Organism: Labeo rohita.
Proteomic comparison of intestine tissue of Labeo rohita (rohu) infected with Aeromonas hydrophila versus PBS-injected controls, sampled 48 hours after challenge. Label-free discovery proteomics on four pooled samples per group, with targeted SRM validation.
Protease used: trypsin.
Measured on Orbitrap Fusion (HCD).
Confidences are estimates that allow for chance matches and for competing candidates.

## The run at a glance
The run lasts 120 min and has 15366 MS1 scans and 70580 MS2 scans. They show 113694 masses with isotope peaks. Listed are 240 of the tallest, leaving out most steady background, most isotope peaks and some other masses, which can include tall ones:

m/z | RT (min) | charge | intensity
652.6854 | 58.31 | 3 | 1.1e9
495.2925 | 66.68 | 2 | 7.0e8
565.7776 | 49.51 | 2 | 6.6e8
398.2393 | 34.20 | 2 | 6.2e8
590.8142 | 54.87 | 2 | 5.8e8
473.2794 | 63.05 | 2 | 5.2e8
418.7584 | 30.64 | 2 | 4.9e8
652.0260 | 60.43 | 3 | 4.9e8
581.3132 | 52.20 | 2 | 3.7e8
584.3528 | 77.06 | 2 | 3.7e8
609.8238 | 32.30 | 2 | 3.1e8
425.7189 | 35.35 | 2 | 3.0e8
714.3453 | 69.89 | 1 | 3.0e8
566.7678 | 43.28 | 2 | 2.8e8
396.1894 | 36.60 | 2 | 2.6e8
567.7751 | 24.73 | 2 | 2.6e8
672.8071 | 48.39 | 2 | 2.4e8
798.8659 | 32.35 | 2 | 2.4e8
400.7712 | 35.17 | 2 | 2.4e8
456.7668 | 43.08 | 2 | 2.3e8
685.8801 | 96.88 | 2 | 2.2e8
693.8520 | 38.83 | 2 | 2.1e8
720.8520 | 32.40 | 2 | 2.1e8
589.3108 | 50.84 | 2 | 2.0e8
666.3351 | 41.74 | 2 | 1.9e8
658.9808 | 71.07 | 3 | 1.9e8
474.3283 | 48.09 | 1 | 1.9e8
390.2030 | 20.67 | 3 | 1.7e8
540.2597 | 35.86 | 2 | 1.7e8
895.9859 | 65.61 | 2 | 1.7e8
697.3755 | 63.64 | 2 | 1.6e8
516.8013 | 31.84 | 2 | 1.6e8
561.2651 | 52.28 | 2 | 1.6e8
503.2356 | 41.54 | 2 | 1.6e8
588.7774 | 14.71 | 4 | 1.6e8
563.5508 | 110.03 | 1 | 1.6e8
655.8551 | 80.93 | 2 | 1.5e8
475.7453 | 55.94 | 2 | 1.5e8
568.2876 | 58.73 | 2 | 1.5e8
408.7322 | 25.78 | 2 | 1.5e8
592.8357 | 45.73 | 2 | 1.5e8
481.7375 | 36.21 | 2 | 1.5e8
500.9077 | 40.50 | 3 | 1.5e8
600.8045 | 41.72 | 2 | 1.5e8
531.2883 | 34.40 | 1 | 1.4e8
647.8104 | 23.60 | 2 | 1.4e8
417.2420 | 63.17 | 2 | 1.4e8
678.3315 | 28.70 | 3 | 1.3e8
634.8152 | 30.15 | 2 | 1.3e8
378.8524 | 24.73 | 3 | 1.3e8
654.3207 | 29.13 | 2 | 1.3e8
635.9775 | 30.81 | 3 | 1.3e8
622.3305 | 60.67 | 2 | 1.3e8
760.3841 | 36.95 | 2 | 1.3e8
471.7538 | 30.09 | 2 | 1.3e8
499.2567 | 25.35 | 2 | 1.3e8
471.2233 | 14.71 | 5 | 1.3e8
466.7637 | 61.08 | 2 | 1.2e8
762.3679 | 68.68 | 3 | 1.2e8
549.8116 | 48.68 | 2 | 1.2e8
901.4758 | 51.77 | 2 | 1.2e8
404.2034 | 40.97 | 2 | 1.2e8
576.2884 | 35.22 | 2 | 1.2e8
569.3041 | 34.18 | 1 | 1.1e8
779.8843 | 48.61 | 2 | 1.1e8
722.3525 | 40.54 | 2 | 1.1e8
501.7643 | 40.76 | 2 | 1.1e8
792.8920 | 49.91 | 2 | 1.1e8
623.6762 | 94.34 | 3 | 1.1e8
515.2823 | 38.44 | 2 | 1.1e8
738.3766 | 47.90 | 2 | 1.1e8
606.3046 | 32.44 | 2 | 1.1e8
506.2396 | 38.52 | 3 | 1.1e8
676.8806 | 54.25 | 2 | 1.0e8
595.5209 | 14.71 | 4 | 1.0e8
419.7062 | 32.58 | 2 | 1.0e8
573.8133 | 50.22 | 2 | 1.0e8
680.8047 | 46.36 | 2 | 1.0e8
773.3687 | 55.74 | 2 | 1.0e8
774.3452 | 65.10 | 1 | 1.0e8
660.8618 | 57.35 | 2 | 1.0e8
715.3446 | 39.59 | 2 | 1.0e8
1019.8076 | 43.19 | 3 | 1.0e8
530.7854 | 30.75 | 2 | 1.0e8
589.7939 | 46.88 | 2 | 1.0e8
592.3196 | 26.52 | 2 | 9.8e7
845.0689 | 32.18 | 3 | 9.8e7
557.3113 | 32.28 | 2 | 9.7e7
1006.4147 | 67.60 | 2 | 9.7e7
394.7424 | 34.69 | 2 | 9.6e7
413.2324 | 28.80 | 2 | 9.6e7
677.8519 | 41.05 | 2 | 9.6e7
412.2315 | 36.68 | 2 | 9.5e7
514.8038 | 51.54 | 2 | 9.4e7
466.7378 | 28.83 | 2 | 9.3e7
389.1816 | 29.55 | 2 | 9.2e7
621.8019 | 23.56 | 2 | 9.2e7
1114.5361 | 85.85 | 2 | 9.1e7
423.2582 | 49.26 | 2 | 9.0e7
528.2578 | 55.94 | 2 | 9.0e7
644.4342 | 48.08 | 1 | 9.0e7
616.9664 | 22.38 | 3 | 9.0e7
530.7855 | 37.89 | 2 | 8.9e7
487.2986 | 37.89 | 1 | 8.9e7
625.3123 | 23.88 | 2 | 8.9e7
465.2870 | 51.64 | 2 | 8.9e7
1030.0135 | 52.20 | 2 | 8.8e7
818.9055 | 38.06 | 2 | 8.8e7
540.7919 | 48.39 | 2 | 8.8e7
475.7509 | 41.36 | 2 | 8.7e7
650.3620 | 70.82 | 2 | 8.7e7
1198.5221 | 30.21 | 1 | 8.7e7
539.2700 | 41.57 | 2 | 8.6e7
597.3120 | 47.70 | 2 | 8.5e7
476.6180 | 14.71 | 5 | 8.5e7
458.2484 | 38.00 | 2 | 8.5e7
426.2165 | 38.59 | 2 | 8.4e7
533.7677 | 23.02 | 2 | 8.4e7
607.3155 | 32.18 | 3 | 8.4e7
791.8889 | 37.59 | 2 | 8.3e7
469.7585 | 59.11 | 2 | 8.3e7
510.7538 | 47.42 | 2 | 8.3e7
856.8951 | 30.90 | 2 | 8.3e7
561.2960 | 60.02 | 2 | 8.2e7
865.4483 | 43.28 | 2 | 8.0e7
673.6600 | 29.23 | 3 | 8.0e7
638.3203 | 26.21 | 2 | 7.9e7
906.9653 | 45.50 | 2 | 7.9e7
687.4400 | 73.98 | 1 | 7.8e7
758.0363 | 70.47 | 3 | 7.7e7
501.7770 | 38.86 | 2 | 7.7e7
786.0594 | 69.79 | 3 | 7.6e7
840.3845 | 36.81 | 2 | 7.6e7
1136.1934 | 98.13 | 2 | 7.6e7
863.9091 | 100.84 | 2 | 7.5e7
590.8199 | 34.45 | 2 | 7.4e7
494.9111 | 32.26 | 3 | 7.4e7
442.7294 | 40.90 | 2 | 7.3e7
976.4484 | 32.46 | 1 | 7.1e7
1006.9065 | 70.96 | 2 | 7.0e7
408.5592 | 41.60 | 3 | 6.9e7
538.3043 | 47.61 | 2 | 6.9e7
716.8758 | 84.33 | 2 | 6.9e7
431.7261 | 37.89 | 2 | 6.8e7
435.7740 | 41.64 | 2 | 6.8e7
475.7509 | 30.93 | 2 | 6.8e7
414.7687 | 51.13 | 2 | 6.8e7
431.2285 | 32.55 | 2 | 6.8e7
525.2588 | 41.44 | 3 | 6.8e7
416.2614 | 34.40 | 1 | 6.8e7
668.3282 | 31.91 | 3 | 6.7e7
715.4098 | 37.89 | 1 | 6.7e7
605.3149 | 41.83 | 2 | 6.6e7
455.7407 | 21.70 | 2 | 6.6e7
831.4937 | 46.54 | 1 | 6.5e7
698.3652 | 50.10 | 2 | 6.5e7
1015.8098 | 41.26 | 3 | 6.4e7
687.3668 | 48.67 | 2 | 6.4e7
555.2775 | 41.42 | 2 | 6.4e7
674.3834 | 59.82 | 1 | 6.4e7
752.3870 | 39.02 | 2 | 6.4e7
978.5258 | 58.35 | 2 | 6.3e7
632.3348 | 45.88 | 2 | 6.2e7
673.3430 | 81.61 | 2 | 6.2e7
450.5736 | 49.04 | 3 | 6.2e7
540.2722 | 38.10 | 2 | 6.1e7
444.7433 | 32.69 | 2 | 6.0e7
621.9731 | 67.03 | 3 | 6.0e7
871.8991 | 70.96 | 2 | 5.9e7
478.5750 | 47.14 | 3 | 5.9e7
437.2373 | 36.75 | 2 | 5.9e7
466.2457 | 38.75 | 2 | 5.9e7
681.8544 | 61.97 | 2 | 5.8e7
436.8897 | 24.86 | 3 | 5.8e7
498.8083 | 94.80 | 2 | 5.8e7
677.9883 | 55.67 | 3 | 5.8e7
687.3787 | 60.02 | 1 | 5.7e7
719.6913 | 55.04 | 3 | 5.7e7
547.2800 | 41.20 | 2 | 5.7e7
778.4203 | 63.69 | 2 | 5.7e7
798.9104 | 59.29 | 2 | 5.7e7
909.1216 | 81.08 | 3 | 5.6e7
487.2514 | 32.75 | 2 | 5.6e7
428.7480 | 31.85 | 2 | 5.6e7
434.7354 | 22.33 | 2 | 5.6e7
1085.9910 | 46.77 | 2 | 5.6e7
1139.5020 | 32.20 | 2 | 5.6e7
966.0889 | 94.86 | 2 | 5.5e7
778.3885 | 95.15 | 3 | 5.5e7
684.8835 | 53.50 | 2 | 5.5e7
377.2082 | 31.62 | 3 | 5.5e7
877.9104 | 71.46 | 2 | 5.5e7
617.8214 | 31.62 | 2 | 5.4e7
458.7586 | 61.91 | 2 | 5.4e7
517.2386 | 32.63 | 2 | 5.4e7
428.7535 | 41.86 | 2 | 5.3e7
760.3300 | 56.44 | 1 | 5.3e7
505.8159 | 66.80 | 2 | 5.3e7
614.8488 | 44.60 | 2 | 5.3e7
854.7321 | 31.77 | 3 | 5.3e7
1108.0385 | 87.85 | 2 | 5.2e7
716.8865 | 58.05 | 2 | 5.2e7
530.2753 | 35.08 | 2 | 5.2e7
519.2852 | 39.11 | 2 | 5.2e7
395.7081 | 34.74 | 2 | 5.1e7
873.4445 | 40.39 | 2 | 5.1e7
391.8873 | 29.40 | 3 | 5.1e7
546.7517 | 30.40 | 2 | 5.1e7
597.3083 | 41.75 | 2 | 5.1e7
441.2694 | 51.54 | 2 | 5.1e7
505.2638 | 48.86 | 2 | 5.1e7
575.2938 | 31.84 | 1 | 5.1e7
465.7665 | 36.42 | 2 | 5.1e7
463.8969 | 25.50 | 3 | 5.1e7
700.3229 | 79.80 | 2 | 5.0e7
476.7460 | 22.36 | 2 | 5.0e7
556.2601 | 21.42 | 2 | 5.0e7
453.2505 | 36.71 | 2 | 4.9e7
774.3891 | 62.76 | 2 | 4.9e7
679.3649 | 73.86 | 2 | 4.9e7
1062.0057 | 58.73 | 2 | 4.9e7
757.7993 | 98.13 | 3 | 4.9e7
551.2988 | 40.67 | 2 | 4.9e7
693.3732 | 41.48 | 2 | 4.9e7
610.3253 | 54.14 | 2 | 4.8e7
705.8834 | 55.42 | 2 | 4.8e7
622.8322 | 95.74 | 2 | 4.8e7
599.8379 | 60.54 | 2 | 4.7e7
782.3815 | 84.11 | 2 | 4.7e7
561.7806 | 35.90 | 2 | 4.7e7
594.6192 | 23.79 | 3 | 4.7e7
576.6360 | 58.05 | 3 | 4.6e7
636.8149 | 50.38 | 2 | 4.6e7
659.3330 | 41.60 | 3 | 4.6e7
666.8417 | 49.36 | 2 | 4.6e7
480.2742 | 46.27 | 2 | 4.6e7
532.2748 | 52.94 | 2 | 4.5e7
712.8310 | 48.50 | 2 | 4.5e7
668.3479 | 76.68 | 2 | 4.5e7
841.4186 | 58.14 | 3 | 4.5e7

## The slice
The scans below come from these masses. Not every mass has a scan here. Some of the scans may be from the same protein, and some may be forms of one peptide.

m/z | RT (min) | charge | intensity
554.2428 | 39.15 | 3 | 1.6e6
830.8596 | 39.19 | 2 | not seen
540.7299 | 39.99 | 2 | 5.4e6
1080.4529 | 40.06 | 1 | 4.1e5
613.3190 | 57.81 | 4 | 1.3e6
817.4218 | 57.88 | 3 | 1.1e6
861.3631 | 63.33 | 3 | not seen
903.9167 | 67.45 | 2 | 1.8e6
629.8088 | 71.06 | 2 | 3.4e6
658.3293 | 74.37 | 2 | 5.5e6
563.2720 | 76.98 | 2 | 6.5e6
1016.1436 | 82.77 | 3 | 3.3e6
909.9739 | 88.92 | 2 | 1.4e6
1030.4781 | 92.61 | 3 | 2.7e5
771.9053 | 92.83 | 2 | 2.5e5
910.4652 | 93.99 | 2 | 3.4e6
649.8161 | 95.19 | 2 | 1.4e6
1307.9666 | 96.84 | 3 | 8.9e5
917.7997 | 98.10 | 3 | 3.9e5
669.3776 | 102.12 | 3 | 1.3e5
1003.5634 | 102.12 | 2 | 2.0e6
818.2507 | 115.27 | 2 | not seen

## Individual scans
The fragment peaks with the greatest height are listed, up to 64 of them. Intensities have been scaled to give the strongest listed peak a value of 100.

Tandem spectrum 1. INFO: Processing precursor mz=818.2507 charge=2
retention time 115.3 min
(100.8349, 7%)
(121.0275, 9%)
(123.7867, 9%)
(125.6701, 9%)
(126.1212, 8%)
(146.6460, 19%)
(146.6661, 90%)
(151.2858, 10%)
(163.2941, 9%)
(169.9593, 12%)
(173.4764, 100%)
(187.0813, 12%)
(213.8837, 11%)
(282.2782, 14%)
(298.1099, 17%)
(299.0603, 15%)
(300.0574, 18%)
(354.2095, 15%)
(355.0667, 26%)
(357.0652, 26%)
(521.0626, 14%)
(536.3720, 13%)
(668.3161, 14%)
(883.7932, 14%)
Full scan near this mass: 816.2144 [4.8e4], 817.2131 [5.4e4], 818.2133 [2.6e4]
What it could be: no reliable match

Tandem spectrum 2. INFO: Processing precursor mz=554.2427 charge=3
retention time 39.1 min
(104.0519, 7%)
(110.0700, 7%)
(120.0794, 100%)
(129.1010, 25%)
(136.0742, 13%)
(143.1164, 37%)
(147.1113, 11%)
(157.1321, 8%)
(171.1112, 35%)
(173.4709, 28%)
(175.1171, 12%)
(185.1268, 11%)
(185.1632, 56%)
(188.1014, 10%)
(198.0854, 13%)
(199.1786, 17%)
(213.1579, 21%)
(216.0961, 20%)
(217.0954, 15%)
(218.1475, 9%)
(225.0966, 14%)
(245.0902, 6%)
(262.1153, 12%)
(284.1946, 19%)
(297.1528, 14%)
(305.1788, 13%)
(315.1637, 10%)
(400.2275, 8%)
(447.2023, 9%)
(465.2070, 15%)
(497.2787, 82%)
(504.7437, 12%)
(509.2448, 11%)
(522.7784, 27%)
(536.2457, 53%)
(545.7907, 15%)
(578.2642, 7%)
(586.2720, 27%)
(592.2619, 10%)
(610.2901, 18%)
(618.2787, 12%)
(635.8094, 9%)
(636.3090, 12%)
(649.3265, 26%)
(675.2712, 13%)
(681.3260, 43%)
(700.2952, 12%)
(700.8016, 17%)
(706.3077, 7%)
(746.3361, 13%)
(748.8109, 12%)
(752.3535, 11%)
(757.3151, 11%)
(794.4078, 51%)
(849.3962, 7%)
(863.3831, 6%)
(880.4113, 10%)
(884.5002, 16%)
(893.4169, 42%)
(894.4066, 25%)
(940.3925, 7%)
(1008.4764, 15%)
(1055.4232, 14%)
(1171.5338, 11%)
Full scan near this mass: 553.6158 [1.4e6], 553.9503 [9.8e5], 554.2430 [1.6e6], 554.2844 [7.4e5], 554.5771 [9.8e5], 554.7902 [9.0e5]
What it could be:
1) FNTDKDC[Carbamidomethyl]MIAC[Carbamidomethyl]SAK, 99%
Protein: BPTI Kunitz domain-containing-like protein (ROHU_033651, A0A498L9S5)
Marked peaks: 147.1113 (y1), 218.1475 (y2), 305.1788 (y3), 465.2070 (y4), 536.2457 (y5), 649.3265 (y6), 940.3925 (y8), 1055.4232 (y9), 592.2619 (y10++), 700.2952 (y12++), 757.3151 (y13++), 262.1153 (b2), 129.1010 (y1-H2O), 447.2023 (y4-H2O), 748.8109 (y13-NH3++), 245.0902 (b2-NH3), 104.0519 (imm. M), 120.0794 (imm. F), 700.8016 (y12++ 13C)

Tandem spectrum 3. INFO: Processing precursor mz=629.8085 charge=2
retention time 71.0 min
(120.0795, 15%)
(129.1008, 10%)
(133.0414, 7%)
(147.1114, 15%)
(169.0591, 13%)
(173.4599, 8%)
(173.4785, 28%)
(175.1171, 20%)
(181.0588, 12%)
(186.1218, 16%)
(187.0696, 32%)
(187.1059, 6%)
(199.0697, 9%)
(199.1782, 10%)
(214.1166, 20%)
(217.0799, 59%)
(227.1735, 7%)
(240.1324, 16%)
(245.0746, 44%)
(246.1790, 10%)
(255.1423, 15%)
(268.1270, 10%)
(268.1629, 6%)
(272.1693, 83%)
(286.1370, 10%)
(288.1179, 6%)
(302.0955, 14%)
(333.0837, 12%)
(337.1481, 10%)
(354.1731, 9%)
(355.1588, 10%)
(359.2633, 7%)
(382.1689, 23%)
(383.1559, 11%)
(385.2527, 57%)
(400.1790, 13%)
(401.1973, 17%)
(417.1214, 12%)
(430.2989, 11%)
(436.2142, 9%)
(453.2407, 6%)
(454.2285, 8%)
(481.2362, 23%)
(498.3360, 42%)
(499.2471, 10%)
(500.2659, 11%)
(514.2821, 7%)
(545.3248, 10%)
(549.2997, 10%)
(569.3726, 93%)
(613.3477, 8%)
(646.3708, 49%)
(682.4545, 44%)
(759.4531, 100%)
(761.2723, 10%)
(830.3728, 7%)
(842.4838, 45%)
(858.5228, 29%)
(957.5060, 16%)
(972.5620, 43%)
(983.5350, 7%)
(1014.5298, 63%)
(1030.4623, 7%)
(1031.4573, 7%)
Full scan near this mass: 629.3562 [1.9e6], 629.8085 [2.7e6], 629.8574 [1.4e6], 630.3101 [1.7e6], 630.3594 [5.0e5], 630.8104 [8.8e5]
What it could be:
1) DEGDC[Carbamidomethyl]LAIIPR, 99%
Protein: BPTI Kunitz domain-containing-like protein (ROHU_033651, A0A498L9S5)
Marked peaks: 175.1171 (y1), 272.1693 (y2), 385.2527 (y3), 498.3360 (y4), 569.3726 (y5), 682.4545 (y6), 842.4838 (y7), 957.5060 (y8), 1014.5298 (y9), 245.0746 (b2), 302.0955 (b3), 417.1214 (b4), 761.2723 (b7), 255.1423 (y2-NH3), 217.0799 (a2), 199.1782 (int(II-CO)), 227.1735 (int(II)), 333.0837 (int(GDC[Carbamidomethyl])), 133.0414 (imm. C(cam))
Another precursor seems to contribute: EGVNVITDALVK/2 at m/z 629.36, with 147.1114 (y1), 187.0696 (b2), 246.1790 (y2), 286.1370 (b3), 359.2633 (y3), 400.1790 (b4), 430.2989 (y4), 499.2471 (b5), 545.3248 (y5), 646.3708 (y6), 759.4531 (y7), 858.5228 (y8), 972.5620 (y9)

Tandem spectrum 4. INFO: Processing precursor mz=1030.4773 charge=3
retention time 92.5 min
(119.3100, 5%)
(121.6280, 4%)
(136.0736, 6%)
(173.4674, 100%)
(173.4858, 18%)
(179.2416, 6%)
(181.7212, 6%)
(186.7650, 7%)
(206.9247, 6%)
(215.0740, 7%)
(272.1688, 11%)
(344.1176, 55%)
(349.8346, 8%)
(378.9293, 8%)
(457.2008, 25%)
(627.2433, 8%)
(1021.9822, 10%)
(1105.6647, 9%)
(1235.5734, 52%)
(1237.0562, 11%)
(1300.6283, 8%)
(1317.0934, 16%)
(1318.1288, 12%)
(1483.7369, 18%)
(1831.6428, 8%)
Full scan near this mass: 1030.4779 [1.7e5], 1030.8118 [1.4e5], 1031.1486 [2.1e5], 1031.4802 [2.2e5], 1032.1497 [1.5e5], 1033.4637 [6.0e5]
What it could be:
1) [Carbamyl]-GNELYPDEDAVC[Carbamidomethyl]SLPKDEGDC[Carbamidomethyl]LAIIPR, 35%
2) another sequence or form, 65%
Protein: BPTI Kunitz domain-containing-like protein (ROHU_033651, A0A498L9S5), if the peptide is right
Marked peaks: 272.1688 (y2), 1483.7369 (y13), 1235.5734 (y22++), 1317.0934 (y23++), 215.0740 (b2), 344.1176 (b3), 457.2008 (b4), 136.0736 (imm. Y)

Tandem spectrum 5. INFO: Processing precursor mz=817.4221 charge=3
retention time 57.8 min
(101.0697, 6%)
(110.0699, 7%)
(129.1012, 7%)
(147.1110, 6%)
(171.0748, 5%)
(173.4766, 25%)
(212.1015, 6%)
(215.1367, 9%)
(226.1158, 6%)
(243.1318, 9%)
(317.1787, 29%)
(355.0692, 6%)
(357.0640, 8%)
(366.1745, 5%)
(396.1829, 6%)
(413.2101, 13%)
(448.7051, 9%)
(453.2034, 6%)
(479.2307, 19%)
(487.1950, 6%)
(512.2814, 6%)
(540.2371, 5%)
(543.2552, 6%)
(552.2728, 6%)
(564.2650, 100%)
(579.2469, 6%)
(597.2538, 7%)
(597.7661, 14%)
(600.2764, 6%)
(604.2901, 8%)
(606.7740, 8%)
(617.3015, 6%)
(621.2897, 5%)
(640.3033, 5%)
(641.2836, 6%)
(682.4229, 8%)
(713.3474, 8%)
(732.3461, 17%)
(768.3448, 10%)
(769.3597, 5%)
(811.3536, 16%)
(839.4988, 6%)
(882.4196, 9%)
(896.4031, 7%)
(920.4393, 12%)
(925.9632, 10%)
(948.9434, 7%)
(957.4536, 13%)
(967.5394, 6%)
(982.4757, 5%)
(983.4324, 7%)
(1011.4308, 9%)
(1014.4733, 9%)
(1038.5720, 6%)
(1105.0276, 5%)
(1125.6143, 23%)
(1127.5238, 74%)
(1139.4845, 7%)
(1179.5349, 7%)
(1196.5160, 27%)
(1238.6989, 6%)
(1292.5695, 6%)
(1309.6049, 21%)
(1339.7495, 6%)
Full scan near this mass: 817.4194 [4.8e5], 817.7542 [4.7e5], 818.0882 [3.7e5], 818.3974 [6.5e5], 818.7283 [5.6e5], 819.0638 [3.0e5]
What it could be:
1) HDLSVSEAGSQTISAQTIIVHEK, 99%
Protein: Chymotrypsin-like elastase family member 2A (ROHU_016458, A0A498NJT1)
Marked peaks: 147.1110 (y1), 413.2101 (y3), 512.2814 (y4), 839.4988 (y7), 967.5394 (y8), 1125.6143 (y10), 1238.6989 (y11), 1339.7495 (y12), 366.1745 (b3), 453.2034 (b4), 552.2728 (b5), 768.3448 (b7), 896.4031 (b9), 448.7051 (b9++), 983.4324 (b10), 606.7740 (b12++), 129.1012 (y1-H2O), 396.1829 (y3-NH3), 621.2897 (b6-H2O), 597.7661 (b12-H2O++), 101.0697 (imm. Q), 110.0699 (imm. H)

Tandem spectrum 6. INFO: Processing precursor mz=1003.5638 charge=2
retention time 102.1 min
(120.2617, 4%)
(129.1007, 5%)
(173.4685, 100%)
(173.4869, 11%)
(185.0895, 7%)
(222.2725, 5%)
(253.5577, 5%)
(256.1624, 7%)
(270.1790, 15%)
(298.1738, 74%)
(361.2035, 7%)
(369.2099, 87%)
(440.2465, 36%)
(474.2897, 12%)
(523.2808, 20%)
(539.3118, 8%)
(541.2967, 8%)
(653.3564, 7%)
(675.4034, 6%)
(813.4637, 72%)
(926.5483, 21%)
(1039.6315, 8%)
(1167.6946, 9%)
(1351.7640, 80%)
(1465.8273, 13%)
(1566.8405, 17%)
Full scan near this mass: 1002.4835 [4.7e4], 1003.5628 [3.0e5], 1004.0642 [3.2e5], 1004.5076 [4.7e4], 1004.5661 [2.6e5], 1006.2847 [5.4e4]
What it could be:
1) [Acetyl]-AAIAATNPSQLLPLELVDK, 99%
Protein: U6 snRNA-associated Sm-like protein LSm5 (LSM5, A0ABQ8M6Y5)
Marked peaks: 361.2035 (y3), 474.2897 (y4), 813.4637 (y7), 926.5483 (y8), 1039.6315 (y9), 1167.6946 (y10), 1351.7640 (y12), 1465.8273 (y13), 1566.8405 (y14), 185.0895 (b2), 298.1738 (b3), 369.2099 (b4), 440.2465 (b5), 541.2967 (b6), 129.1007 (y1-H2O), 523.2808 (b6-H2O), 270.1790 (a3), 256.1624 (int(AIA)), 539.3118 (int(PSQLL))

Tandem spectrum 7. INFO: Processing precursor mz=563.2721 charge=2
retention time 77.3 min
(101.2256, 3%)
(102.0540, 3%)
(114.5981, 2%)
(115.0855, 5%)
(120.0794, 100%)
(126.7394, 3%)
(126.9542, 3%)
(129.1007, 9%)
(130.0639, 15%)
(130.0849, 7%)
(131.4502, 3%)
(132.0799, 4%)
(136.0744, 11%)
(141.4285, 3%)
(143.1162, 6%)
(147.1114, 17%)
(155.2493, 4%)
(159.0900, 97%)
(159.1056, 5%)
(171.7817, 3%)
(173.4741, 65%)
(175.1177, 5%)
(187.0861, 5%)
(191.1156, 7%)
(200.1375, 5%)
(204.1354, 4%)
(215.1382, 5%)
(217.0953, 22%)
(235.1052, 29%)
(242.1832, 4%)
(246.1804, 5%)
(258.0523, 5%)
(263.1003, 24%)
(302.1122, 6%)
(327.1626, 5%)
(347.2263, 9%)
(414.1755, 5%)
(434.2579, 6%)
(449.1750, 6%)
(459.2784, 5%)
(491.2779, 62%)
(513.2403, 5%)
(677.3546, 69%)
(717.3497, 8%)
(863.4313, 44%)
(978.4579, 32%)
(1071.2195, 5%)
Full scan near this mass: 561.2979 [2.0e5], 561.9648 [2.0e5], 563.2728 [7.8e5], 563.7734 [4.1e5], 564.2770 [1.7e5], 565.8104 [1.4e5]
What it could be:
1) FDWWGSTVK, 99%
Protein: Chymotrypsin-like elastase family member 2A (ROHU_016458, A0A498NJT1)
Marked peaks: 147.1114 (y1), 246.1804 (y2), 347.2263 (y3), 434.2579 (y4), 491.2779 (y5), 677.3546 (y6), 863.4313 (y7), 978.4579 (y8), 263.1003 (b2), 449.1750 (b3), 129.1007 (y1-H2O), 130.0849 (y1-NH3), 235.1052 (a2), 302.1122 (int(DW)), 120.0794 (imm. F), 159.0900 (imm. W)

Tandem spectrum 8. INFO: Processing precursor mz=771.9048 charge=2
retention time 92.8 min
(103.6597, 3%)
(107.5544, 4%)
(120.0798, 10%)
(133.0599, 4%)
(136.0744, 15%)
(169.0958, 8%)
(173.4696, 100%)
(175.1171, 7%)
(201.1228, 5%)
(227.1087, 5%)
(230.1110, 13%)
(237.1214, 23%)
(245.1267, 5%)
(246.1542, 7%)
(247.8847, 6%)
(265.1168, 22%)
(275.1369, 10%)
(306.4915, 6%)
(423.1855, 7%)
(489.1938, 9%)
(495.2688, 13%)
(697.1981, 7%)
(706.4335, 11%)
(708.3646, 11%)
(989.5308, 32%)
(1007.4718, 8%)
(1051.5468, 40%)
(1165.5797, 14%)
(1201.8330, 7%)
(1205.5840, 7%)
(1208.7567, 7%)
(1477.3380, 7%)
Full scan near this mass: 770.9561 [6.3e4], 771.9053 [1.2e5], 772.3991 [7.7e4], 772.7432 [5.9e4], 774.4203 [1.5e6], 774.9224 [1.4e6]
What it could be:
1) TYINPFVTFVDAR, 99%
Protein: Transport Sec24A-like protein (ROHU_008521, A0A498M5Z8)
Marked peaks: 175.1171 (y1), 246.1542 (y2), 708.3646 (y6), 1051.5468 (y9), 1165.5797 (y10), 265.1168 (b2), 237.1214 (a2), 120.0798 (imm. F), 136.0744 (imm. Y)

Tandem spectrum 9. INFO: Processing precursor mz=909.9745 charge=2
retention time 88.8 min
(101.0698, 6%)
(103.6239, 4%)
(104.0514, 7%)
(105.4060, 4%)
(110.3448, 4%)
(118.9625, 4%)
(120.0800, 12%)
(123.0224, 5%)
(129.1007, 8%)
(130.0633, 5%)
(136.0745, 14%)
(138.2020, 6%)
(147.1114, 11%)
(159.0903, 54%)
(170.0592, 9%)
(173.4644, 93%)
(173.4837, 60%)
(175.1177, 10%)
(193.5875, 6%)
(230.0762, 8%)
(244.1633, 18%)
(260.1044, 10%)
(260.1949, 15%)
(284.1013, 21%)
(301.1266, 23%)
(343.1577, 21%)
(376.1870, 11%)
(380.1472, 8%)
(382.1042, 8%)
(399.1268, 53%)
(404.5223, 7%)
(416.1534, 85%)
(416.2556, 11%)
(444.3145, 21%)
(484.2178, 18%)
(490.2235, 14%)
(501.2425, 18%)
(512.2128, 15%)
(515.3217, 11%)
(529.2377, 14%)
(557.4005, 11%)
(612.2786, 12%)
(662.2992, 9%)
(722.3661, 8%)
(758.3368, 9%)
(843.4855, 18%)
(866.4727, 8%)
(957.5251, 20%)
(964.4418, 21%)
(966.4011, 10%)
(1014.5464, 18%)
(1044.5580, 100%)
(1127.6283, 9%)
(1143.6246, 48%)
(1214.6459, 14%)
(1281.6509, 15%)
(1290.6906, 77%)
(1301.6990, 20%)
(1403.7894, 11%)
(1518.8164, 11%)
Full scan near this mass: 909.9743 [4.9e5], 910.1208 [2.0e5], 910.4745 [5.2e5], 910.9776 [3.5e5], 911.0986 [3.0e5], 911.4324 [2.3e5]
What it could be:
1) WNDIFVSNGNDIALIK, 99%
Protein: Chymotrypsin-like elastase family member 2A (ROHU_016458, A0A498NJT1)
Marked peaks: 147.1114 (y1), 260.1949 (y2), 444.3145 (y4), 557.4005 (y5), 843.4855 (y8), 957.5251 (y9), 1044.5580 (y10), 1143.6246 (y11), 1290.6906 (y12), 1403.7894 (y13), 1518.8164 (y14), 301.1266 (b2), 416.1534 (b3), 529.2377 (b4), 129.1007 (y1-H2O), 284.1013 (b2-NH3), 399.1268 (b3-NH3), 512.2128 (b4-NH3), 758.3368 (b6-NH3), 501.2425 (a4), 230.0762 (int(ND)), 343.1577 (int(NDI)), 490.2235 (int(NDIF)), 120.0800 (imm. F), 159.0903 (imm. W)

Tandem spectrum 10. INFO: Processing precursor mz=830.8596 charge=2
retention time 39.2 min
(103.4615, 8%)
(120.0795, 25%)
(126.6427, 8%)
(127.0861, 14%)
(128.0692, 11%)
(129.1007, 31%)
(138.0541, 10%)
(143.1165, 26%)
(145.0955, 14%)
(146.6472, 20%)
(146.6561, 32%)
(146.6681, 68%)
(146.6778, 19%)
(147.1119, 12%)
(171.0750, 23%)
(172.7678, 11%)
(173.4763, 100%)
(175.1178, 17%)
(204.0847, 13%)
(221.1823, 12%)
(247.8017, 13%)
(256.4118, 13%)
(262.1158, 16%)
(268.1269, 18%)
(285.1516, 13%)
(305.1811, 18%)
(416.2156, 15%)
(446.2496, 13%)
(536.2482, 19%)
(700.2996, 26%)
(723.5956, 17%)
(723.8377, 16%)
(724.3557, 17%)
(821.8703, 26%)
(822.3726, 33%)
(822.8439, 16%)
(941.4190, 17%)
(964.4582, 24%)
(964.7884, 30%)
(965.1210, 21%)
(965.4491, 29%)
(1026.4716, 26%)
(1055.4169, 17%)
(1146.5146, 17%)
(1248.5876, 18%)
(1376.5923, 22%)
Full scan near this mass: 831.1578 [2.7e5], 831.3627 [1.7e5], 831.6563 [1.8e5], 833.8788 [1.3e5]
The same neutral mass as scan 2, in a different charge state and at about the same time. Shared peaks include scan 2's b2, y1, y3, y5, y9 and y12++.
What it could be:
1) FNTDKDC[Carbamidomethyl]MIAC[Carbamidomethyl]SAK, 90%
Protein: BPTI Kunitz domain-containing-like protein (ROHU_033651, A0A498L9S5)
Marked peaks: 147.1119 (y1), 305.1811 (y3), 536.2482 (y5), 1055.4169 (y9), 700.2996 (y12++), 262.1158 (b2), 129.1007 (y1-H2O), 120.0795 (imm. F)

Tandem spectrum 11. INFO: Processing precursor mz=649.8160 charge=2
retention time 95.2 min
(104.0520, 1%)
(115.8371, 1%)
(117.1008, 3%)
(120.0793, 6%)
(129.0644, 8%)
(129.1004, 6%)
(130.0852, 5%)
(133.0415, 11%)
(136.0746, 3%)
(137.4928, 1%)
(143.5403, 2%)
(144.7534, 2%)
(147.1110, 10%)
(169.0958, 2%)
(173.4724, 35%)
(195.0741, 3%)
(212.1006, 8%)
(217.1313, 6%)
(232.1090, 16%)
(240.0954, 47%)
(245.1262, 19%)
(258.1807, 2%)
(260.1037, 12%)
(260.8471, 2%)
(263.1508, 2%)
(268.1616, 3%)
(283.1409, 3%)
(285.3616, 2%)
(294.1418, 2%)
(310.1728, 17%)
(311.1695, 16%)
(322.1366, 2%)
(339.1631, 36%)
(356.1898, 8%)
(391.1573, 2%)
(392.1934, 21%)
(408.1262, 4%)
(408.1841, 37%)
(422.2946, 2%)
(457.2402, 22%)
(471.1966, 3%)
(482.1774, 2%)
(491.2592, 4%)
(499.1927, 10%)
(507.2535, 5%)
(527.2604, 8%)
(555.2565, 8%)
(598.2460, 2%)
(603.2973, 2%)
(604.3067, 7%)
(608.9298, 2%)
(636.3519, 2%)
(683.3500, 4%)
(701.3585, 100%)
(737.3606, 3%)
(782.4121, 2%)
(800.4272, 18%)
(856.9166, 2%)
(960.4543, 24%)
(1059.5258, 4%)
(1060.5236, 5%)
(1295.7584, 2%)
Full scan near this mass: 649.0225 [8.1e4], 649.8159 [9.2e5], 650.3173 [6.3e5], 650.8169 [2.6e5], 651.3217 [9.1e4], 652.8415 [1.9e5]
What it could be:
1) [Gln->pyro-Glu]-QQVC[Carbamidomethyl]VPFFYK, 99%
Protein: BPTI Kunitz domain-containing-like protein (ROHU_033651, A0A498L9S5)
Marked peaks: 147.1110 (y1), 310.1728 (y2), 457.2402 (y3), 604.3067 (y4), 701.3585 (y5), 800.4272 (y6), 960.4543 (y7), 1059.5258 (y8), 240.0954 (b2), 339.1631 (b3), 499.1927 (b4), 129.1004 (y1-H2O), 130.0852 (y1-NH3), 322.1366 (b3-NH3), 212.1006 (a2), 311.1695 (a3), 471.1966 (a4), 217.1313 (int(PF-CO)), 232.1090 (int(VC[Carbamidomethyl]-CO)), 245.1262 (int(PF)), 260.1037 (int(VC[Carbamidomethyl])), 392.1934 (int(PFF)), 491.2592 (int(VPFF)), 555.2565 (int(PFFY)), 120.0793 (imm. F), 133.0415 (imm. C(cam)), 136.0746 (imm. Y)

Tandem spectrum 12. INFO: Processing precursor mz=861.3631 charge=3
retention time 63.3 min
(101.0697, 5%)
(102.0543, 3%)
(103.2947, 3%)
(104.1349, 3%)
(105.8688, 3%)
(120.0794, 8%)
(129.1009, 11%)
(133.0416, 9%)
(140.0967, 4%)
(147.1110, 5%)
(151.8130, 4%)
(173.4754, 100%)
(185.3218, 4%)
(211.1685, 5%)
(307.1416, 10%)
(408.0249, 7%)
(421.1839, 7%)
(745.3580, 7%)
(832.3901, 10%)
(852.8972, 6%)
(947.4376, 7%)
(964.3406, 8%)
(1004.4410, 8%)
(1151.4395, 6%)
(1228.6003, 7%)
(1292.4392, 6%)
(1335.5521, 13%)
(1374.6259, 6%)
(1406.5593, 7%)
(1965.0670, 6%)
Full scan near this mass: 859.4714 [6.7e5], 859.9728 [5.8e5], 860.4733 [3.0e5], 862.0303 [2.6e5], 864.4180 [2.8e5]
What it could be:
1) ESMVC[Carbamidomethyl]AGGDGIVAGC[Carbamidomethyl]NGDSGGPLNC[Carbamidomethyl]K, 90%
Protein: Chymotrypsin-like elastase family member 2A (ROHU_016458, A0A498NJT1)
Marked peaks: 147.1110 (y1), 307.1416 (y2), 421.1839 (y3), 745.3580 (y7), 832.3901 (y8), 1004.4410 (y10), 1335.5521 (y13), 1406.5593 (y14), 964.3406 (b10), 129.1009 (y1-H2O), 102.0543 (a1), 133.0416 (imm. C(cam))

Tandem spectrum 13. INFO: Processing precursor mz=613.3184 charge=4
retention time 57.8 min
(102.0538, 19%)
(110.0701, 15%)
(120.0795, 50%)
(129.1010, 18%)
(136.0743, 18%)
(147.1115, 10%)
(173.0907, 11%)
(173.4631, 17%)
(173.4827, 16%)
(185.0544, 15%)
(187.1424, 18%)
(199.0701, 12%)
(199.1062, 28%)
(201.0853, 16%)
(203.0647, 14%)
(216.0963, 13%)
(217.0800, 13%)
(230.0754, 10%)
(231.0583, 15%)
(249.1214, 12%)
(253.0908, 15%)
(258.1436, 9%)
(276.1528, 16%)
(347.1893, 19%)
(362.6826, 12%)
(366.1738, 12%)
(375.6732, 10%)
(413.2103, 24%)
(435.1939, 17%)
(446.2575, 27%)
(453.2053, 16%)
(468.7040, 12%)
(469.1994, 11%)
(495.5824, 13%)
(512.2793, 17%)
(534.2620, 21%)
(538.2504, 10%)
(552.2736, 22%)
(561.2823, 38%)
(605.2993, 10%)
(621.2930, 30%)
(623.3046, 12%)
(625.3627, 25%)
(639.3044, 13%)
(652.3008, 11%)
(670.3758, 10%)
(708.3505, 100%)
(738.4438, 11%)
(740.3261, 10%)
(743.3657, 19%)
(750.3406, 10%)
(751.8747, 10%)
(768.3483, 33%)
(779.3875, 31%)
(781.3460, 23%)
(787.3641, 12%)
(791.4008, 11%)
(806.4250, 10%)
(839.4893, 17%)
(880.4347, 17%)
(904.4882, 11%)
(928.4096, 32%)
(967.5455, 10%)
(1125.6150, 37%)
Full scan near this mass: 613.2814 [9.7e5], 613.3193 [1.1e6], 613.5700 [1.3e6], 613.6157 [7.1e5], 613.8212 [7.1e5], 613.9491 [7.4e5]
Same neutral mass as scan 5, in a different charge state and at about the same time. Shared peaks include scan 5's b5, b7, y1, y3, y4, y7, y8 and y10.
What it could be:
1) HDLSVSEAGSQTISAQTIIVHEK, 99%
Protein: Chymotrypsin-like elastase family member 2A (ROHU_016458, A0A498NJT1)
Marked peaks: 147.1115 (y1), 276.1528 (y2), 413.2103 (y3), 512.2793 (y4), 625.3627 (y5), 738.4438 (y6), 839.4893 (y7), 967.5455 (y8), 1125.6150 (y10), 670.3758 (y12++), 806.4250 (y15++), 253.0908 (b2), 366.1738 (b3), 453.2053 (b4), 552.2736 (b5), 639.3044 (b6), 768.3483 (b7), 129.1010 (y1-H2O), 258.1436 (y2-H2O), 435.1939 (b4-H2O), 534.2620 (b5-H2O), 621.2930 (b6-H2O), 750.3406 (b7-H2O), 375.6732 (b7-H2O++), 216.0963 (int(AGS)), 102.0538 (imm. E), 110.0701 (imm. H)

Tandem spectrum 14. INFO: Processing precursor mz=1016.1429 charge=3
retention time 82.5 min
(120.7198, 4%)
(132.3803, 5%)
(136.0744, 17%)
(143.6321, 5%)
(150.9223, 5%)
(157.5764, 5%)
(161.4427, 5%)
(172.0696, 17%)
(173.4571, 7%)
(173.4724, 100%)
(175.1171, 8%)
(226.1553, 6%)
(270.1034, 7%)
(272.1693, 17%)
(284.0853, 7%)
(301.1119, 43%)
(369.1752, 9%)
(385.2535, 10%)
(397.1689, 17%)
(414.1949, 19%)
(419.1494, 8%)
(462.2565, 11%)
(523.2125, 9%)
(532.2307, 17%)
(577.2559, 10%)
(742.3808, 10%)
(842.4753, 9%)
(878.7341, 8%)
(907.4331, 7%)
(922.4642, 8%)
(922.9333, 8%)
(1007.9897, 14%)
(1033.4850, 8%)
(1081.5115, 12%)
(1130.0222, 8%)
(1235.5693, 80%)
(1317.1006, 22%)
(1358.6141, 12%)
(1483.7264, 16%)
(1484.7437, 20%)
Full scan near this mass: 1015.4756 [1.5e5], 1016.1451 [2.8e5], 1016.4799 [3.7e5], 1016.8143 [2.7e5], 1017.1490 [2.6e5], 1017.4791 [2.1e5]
Relative to scan 3, this peptide measures about 1787.80 Da heavier. Recurring here: that scan's y1, y2, y3 and y7.
What it could be:
1) GNELYPDEDAVC[Carbamidomethyl]SLPKDEGDC[Carbamidomethyl]LAIIPR, 90%
Protein: BPTI Kunitz domain-containing-like protein (ROHU_033651, A0A498L9S5)
Marked peaks: 175.1171 (y1), 272.1693 (y2), 385.2535 (y3), 842.4753 (y7), 742.3808 (y13++), 1235.5693 (y22++), 1317.1006 (y23++), 172.0696 (b2), 301.1119 (b3), 414.1949 (b4), 577.2559 (b5), 284.0853 (b3-NH3), 397.1689 (b4-NH3), 136.0744 (imm. Y)

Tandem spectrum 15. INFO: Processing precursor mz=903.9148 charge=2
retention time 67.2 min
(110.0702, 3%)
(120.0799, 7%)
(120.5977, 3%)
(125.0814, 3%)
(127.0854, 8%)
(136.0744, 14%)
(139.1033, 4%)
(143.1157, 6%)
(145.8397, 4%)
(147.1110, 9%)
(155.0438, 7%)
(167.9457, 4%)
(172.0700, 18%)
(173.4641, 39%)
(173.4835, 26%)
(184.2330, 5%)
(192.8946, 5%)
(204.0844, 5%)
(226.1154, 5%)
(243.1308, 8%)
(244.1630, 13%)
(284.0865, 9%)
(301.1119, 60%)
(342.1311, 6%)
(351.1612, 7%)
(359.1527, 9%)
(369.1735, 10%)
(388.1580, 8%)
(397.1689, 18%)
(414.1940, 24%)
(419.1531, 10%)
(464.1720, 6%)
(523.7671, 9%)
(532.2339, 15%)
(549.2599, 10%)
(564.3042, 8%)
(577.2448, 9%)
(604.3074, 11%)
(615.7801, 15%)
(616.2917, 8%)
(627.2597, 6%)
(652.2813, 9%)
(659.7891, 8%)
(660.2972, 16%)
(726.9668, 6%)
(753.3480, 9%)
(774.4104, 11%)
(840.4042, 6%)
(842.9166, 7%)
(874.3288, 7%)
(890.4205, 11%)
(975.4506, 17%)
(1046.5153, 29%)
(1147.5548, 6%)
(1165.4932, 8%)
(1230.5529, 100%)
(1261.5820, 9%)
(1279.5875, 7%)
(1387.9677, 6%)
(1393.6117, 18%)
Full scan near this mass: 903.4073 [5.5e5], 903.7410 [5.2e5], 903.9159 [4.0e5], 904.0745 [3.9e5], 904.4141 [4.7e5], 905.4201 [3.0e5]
Relative to scan 14, the neutral mass is about 1239.59 Da lighter. Shared peaks include that scan's b2, b3 and b4. Shifted by that mass, divided by the ion's charge: that scan's y22++ to 615.7801 (y11++ here).
What it could be:
1) GNELYPDEDAVC[Carbamidomethyl]SLPK, 99%
Protein: BPTI Kunitz domain-containing-like protein (ROHU_033651, A0A498L9S5)
Marked peaks: 147.1110 (y1), 244.1630 (y2), 604.3074 (y5), 774.4104 (y7), 1230.5529 (y11), 615.7801 (y11++), 1393.6117 (y12), 172.0700 (b2), 301.1119 (b3), 414.1940 (b4), 155.0438 (b2-NH3), 284.0865 (b3-NH3), 397.1689 (b4-NH3), 243.1308 (int(EL)), 627.2597 (int(PDEDAV)), 136.0744 (imm. Y)

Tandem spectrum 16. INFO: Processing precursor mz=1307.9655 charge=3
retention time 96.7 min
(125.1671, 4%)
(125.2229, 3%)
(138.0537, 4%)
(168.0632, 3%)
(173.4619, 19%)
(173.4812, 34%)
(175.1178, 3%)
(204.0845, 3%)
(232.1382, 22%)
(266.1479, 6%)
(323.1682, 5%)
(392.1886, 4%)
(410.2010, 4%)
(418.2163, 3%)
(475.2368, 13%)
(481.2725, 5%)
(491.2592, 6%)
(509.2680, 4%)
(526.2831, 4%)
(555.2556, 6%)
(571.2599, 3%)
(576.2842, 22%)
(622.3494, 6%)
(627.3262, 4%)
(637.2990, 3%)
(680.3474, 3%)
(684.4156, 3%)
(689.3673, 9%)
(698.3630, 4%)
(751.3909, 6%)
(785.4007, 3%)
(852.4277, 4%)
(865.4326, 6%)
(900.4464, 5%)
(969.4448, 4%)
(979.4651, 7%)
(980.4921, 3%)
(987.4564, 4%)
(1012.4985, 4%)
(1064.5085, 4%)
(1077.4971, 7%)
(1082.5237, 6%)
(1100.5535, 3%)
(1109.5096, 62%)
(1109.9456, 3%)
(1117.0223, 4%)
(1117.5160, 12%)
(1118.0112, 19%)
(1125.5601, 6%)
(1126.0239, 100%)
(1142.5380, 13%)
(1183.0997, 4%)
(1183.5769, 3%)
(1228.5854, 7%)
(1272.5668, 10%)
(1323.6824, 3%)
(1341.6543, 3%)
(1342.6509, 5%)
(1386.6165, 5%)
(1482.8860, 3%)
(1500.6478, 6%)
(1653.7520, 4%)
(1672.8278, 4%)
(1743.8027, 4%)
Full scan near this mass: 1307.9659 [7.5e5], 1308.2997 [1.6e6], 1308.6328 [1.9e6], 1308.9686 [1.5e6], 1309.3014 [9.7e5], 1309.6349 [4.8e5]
What it could be:
1) LSEPVTASDSIQLGC[Carbamidomethyl]IPPAGSVLENNYPC[Carbamidomethyl]YITGWGR, 99%
Protein: Chymotrypsin-like elastase family member 2A (ROHU_016458, A0A498NJT1)
Marked peaks: 175.1178 (y1), 232.1382 (y2), 418.2163 (y3), 475.2368 (y4), 576.2842 (y5), 689.3673 (y6), 852.4277 (y7), 1109.5096 (y9), 555.2556 (y9++), 1272.5668 (y10), 1386.6165 (y11), 1500.6478 (y12), 1077.4971 (y19++), 1126.0239 (y20++), 526.2831 (b5), 627.3262 (b6), 698.3630 (b7), 785.4007 (b8), 987.4564 (b10), 1228.5854 (b12), 1117.0223 (y20-H2O++), 1117.5160 (y20-NH3++), 680.3474 (b7-H2O), 969.4448 (b10-H2O), 1082.5237 (b11-H2O), 1323.6824 (b13-H2O), 266.1479 (int(PPA)), 323.1682 (int(PPAG)), 410.2010 (int(PPAGS)), 509.2680 (int(PPAGSV)), 1118.0112 (y20-NH3++ 13C)

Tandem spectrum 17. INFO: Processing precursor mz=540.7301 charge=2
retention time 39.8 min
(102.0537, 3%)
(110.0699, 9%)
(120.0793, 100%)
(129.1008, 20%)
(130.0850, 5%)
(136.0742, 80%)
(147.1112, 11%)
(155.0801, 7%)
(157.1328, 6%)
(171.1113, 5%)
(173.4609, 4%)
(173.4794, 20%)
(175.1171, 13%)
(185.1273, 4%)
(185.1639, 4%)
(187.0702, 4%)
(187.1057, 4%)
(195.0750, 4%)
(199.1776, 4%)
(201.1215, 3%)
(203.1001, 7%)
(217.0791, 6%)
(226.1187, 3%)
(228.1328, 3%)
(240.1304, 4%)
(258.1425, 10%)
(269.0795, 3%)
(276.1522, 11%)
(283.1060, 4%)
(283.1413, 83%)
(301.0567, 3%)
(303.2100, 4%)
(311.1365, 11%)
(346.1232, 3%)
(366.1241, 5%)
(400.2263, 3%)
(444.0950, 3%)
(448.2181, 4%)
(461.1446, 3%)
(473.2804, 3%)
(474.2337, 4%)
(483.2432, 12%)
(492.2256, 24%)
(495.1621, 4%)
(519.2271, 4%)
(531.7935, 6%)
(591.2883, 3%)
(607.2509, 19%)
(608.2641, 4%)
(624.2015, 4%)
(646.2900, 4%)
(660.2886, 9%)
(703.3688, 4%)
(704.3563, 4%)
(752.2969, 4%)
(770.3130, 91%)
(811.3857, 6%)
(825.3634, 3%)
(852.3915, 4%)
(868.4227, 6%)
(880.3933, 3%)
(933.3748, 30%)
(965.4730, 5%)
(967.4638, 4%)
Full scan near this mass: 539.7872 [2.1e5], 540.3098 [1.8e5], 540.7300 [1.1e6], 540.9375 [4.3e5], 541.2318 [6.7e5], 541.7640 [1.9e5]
What it could be:
1) FYYDSEEK, 99%
Protein: BPTI Kunitz domain-containing-like protein (ROHU_033651, A0A498L9S5)
Marked peaks: 147.1112 (y1), 276.1522 (y2), 492.2256 (y4), 607.2509 (y5), 770.3130 (y6), 933.3748 (y7), 311.1365 (b2), 129.1008 (y1-H2O), 130.0850 (y1-NH3), 258.1425 (y2-H2O), 752.2969 (y6-H2O), 283.1413 (a2), 217.0791 (int(SE)), 346.1232 (int(SEE)), 366.1241 (int(YDS)), 461.1446 (int(DSEE)), 102.0537 (imm. E), 120.0793 (imm. F), 136.0742 (imm. Y)

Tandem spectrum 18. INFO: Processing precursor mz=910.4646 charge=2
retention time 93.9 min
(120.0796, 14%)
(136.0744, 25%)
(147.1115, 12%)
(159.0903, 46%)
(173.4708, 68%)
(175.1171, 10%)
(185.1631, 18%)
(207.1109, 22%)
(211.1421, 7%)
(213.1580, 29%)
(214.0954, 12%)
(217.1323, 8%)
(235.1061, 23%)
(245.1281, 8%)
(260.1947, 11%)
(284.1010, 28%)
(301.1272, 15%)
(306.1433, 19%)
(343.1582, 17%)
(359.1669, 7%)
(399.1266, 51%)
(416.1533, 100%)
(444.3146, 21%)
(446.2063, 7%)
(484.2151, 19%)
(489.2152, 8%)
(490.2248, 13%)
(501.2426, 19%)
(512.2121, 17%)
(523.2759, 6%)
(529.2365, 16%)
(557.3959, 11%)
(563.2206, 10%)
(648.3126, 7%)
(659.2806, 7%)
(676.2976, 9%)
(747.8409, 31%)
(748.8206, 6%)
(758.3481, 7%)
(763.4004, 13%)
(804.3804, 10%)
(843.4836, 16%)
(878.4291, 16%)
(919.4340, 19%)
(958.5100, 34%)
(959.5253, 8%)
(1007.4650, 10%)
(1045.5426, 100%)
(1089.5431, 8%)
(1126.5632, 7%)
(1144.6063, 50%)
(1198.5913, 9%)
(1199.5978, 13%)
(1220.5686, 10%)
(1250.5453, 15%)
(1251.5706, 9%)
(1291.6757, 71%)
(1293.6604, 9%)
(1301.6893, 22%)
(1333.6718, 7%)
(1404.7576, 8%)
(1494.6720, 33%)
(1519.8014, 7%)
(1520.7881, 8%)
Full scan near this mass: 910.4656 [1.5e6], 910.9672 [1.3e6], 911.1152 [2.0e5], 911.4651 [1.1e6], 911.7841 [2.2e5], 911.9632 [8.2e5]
Compared with scan 9, this peptide measures about 0.98 Da heavier. Shared peaks include that scan's b2, b3, b4, y1, y2, y4, y5 and y8. Shifted by that mass: scan 9's y9 to 958.5100, y10 to 1045.5426, y11 to 1144.6063, y12 to 1291.6757, y13 to 1404.7576.
What it could be:
1) WNDIFVSN[Deamidated]GNDIALIK, 98%
Protein: Chymotrypsin-like elastase family member 2A (ROHU_016458, A0A498NJT1)
Marked peaks: 147.1115 (y1), 260.1947 (y2), 444.3146 (y4), 557.3959 (y5), 843.4836 (y8), 958.5100 (y9), 1045.5426 (y10), 523.2759 (y10++), 1144.6063 (y11), 1291.6757 (y12), 1404.7576 (y13), 1519.8014 (y14), 301.1272 (b2), 416.1533 (b3), 529.2365 (b4), 676.2976 (b5), 284.1010 (b2-NH3), 399.1266 (b3-NH3), 512.2121 (b4-NH3), 659.2806 (b5-NH3), 758.3481 (b6-NH3), 501.2426 (a4), 648.3126 (a5), 343.1582 (int(NDI)), 490.2248 (int(NDIF)), 120.0796 (imm. F), 159.0903 (imm. W)

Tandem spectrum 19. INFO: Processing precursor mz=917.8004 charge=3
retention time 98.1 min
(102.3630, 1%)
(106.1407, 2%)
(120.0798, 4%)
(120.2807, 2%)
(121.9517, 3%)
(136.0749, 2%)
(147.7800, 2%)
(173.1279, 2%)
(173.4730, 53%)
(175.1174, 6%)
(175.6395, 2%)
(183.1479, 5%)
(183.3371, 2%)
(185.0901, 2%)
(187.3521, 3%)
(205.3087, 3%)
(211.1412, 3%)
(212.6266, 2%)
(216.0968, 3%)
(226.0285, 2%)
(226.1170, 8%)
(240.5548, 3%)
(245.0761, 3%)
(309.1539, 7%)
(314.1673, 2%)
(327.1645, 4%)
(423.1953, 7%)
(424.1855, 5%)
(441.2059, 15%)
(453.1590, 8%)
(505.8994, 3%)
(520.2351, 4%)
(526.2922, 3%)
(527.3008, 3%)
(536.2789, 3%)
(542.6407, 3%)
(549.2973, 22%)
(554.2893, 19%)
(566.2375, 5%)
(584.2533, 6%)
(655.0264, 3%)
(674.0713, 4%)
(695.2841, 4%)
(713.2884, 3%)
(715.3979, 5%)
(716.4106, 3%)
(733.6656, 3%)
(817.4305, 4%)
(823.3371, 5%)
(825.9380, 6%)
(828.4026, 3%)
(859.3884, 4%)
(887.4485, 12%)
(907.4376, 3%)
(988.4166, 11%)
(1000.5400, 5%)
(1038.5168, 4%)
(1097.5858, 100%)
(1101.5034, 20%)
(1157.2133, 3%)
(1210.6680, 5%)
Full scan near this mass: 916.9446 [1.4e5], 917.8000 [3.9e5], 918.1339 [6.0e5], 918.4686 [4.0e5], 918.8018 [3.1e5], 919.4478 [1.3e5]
What it could be:
1) EPDELEAGFIPGATNIPLGDVEQALR, 90%
Protein: Epithelial-stromal interaction 1 (ROHU_016873, A0A498NI55)
Marked peaks: 175.1174 (y1), 715.3979 (y6), 887.4485 (y8), 1000.5400 (y9), 1097.5858 (y10), 549.2973 (y10++), 1210.6680 (y11), 825.9380 (y16++), 584.2533 (b5), 713.2884 (b6), 988.4166 (b9), 1101.5034 (b10), 817.4305 (y16-NH3++), 453.1590 (b4-H2O), 566.2375 (b5-H2O), 695.2841 (b6-H2O), 823.3371 (b8-H2O), 183.1479 (int(IP-CO)), 211.1412 (int(IP)), 216.0968 (int(TN)), 226.1170 (int(PGA)), 245.0761 (int(DE)), 314.1673 (int(LEA)), 327.1645 (int(PGAT)), 441.2059 (int(PGATN)), 554.2893 (int(PGATNI)), 120.0798 (imm. F)

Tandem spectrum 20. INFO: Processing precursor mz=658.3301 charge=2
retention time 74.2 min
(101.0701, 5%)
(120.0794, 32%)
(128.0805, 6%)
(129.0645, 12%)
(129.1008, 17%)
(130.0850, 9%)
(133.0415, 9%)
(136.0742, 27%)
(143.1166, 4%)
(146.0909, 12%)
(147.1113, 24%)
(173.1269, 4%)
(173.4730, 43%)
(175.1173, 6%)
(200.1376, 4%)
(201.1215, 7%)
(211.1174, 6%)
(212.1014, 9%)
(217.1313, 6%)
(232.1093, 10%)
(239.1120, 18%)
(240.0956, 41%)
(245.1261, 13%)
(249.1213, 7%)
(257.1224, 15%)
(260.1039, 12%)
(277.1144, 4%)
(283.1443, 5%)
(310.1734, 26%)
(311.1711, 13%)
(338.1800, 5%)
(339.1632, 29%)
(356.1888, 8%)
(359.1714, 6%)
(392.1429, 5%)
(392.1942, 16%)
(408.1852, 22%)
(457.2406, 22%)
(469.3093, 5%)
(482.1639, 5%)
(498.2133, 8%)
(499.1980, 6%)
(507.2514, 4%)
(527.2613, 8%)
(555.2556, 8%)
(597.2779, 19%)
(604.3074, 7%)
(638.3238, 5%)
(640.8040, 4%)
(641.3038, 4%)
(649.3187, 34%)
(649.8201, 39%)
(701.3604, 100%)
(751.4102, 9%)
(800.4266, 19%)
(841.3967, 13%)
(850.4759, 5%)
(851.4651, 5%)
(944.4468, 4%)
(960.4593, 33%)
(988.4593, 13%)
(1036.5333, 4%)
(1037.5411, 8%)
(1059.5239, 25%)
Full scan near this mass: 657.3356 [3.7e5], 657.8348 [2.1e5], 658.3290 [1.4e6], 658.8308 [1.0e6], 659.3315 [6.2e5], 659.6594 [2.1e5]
Relative to scan 11, this peptide measures about 17.03 Da heavier. Recurring here: that scan's y1, y2, y3, y4, y5, y6, y7 and y8. Moved by the same mass: that scan's b2 to 257.1224, b3 to 356.1888.
What it could be:
1) QQVC[Carbamidomethyl]VPFFYK, 99%
Protein: BPTI Kunitz domain-containing-like protein (ROHU_033651, A0A498L9S5)
Marked peaks: 147.1113 (y1), 310.1734 (y2), 457.2406 (y3), 604.3074 (y4), 701.3604 (y5), 800.4266 (y6), 960.4593 (y7), 1059.5239 (y8), 257.1224 (b2), 356.1888 (b3), 129.1008 (y1-H2O), 130.0850 (y1-NH3), 239.1120 (b2-H2O), 240.0956 (b2-NH3), 338.1800 (b3-H2O), 339.1632 (b3-NH3), 498.2133 (b4-H2O), 499.1980 (b4-NH3), 597.2779 (b5-H2O), 841.3967 (b7-H2O), 988.4593 (b8-H2O), 101.0701 (a1), 649.3187 (p-H2O++), 217.1313 (int(PF-CO)), 232.1093 (int(VC[Carbamidomethyl]-CO)), 245.1261 (int(PF)), 260.1039 (int(VC[Carbamidomethyl])), 359.1714 (int(VC[Carbamidomethyl]V)), 392.1942 (int(PFF)), 555.2556 (int(PFFY)), 120.0794 (imm. F), 133.0415 (imm. C(cam)), 136.0742 (imm. Y), 649.8201 (p-H2O++ 13C)

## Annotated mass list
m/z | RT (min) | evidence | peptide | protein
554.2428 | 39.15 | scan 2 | FNTDKDC[Carbamidomethyl]MIAC[Carbamidomethyl]SAK | BPTI Kunitz domain-containing-like protein (A0A498L9S5)
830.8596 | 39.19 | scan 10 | FNTDKDC[Carbamidomethyl]MIAC[Carbamidomethyl]SAK | BPTI Kunitz domain-containing-like protein (A0A498L9S5)
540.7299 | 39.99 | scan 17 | FYYDSEEK | BPTI Kunitz domain-containing-like protein (A0A498L9S5)
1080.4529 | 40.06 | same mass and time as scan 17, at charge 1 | FYYDSEEK | BPTI Kunitz domain-containing-like protein (A0A498L9S5)
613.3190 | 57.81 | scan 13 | HDLSVSEAGSQTISAQTIIVHEK | Chymotrypsin-like elastase family member 2A (A0A498NJT1)
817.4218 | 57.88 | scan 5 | HDLSVSEAGSQTISAQTIIVHEK | Chymotrypsin-like elastase family member 2A (A0A498NJT1)
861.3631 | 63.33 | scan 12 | ESMVC[Carbamidomethyl]AGGDGIVAGC[Carbamidomethyl]NGDSGGPLNC[Carbamidomethyl]K | Chymotrypsin-like elastase family member 2A (A0A498NJT1)
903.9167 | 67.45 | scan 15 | GNELYPDEDAVC[Carbamidomethyl]SLPK | BPTI Kunitz domain-containing-like protein (A0A498L9S5)
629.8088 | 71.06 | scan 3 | DEGDC[Carbamidomethyl]LAIIPR | BPTI Kunitz domain-containing-like protein (A0A498L9S5)
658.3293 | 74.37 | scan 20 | QQVC[Carbamidomethyl]VPFFYK | BPTI Kunitz domain-containing-like protein (A0A498L9S5)
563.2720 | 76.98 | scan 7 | FDWWGSTVK | Chymotrypsin-like elastase family member 2A (A0A498NJT1)
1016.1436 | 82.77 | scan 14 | GNELYPDEDAVC[Carbamidomethyl]SLPKDEGDC[Carbamidomethyl]LAIIPR | BPTI Kunitz domain-containing-like protein (A0A498L9S5)
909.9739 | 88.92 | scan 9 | WNDIFVSNGNDIALIK | Chymotrypsin-like elastase family member 2A (A0A498NJT1)
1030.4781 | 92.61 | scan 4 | [Carbamyl]-GNELYPDEDAVC[Carbamidomethyl]SLPKDEGDC[Carbamidomethyl]LAIIPR (only a guess) | BPTI Kunitz domain-containing-like protein (A0A498L9S5), if the peptide is right
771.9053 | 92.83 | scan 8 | TYINPFVTFVDAR | Transport Sec24A-like protein (A0A498M5Z8)
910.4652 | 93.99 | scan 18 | WNDIFVSN[Deamidated]GNDIALIK | Chymotrypsin-like elastase family member 2A (A0A498NJT1)
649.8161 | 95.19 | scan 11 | [Gln->pyro-Glu]-QQVC[Carbamidomethyl]VPFFYK | BPTI Kunitz domain-containing-like protein (A0A498L9S5)
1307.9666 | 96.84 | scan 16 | LSEPVTASDSIQLGC[Carbamidomethyl]IPPAGSVLENNYPC[Carbamidomethyl]YITGWGR | Chymotrypsin-like elastase family member 2A (A0A498NJT1)
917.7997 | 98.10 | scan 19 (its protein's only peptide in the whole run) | EPDELEAGFIPGATNIPLGDVEQALR | Epithelial-stromal interaction 1 (A0A498NI55) (rests on one peptide)
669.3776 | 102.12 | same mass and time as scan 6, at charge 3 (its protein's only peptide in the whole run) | [Acetyl]-AAIAATNPSQLLPLELVDK | LSM5 (rests on one peptide)
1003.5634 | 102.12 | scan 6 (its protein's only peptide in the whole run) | [Acetyl]-AAIAATNPSQLLPLELVDK | LSM5 (rests on one peptide)
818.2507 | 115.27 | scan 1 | unlabelled | -

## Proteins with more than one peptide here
- Scans 2, 3, 10, 11, 14, 15, 17 and 20: 6 peptides of BPTI Kunitz domain-containing-like protein (ROHU_033651, A0A498L9S5). These scans cover residues 49-58 and 67-115 of its 210 residues. Scan 4 may belong here too.
- Scans 5, 7, 9, 12, 13, 16 and 18: 5 peptides of Chymotrypsin-like elastase family member 2A (ROHU_016458, A0A498NJT1). These scans cover residues 88-162 and 189-223 of its 429 residues.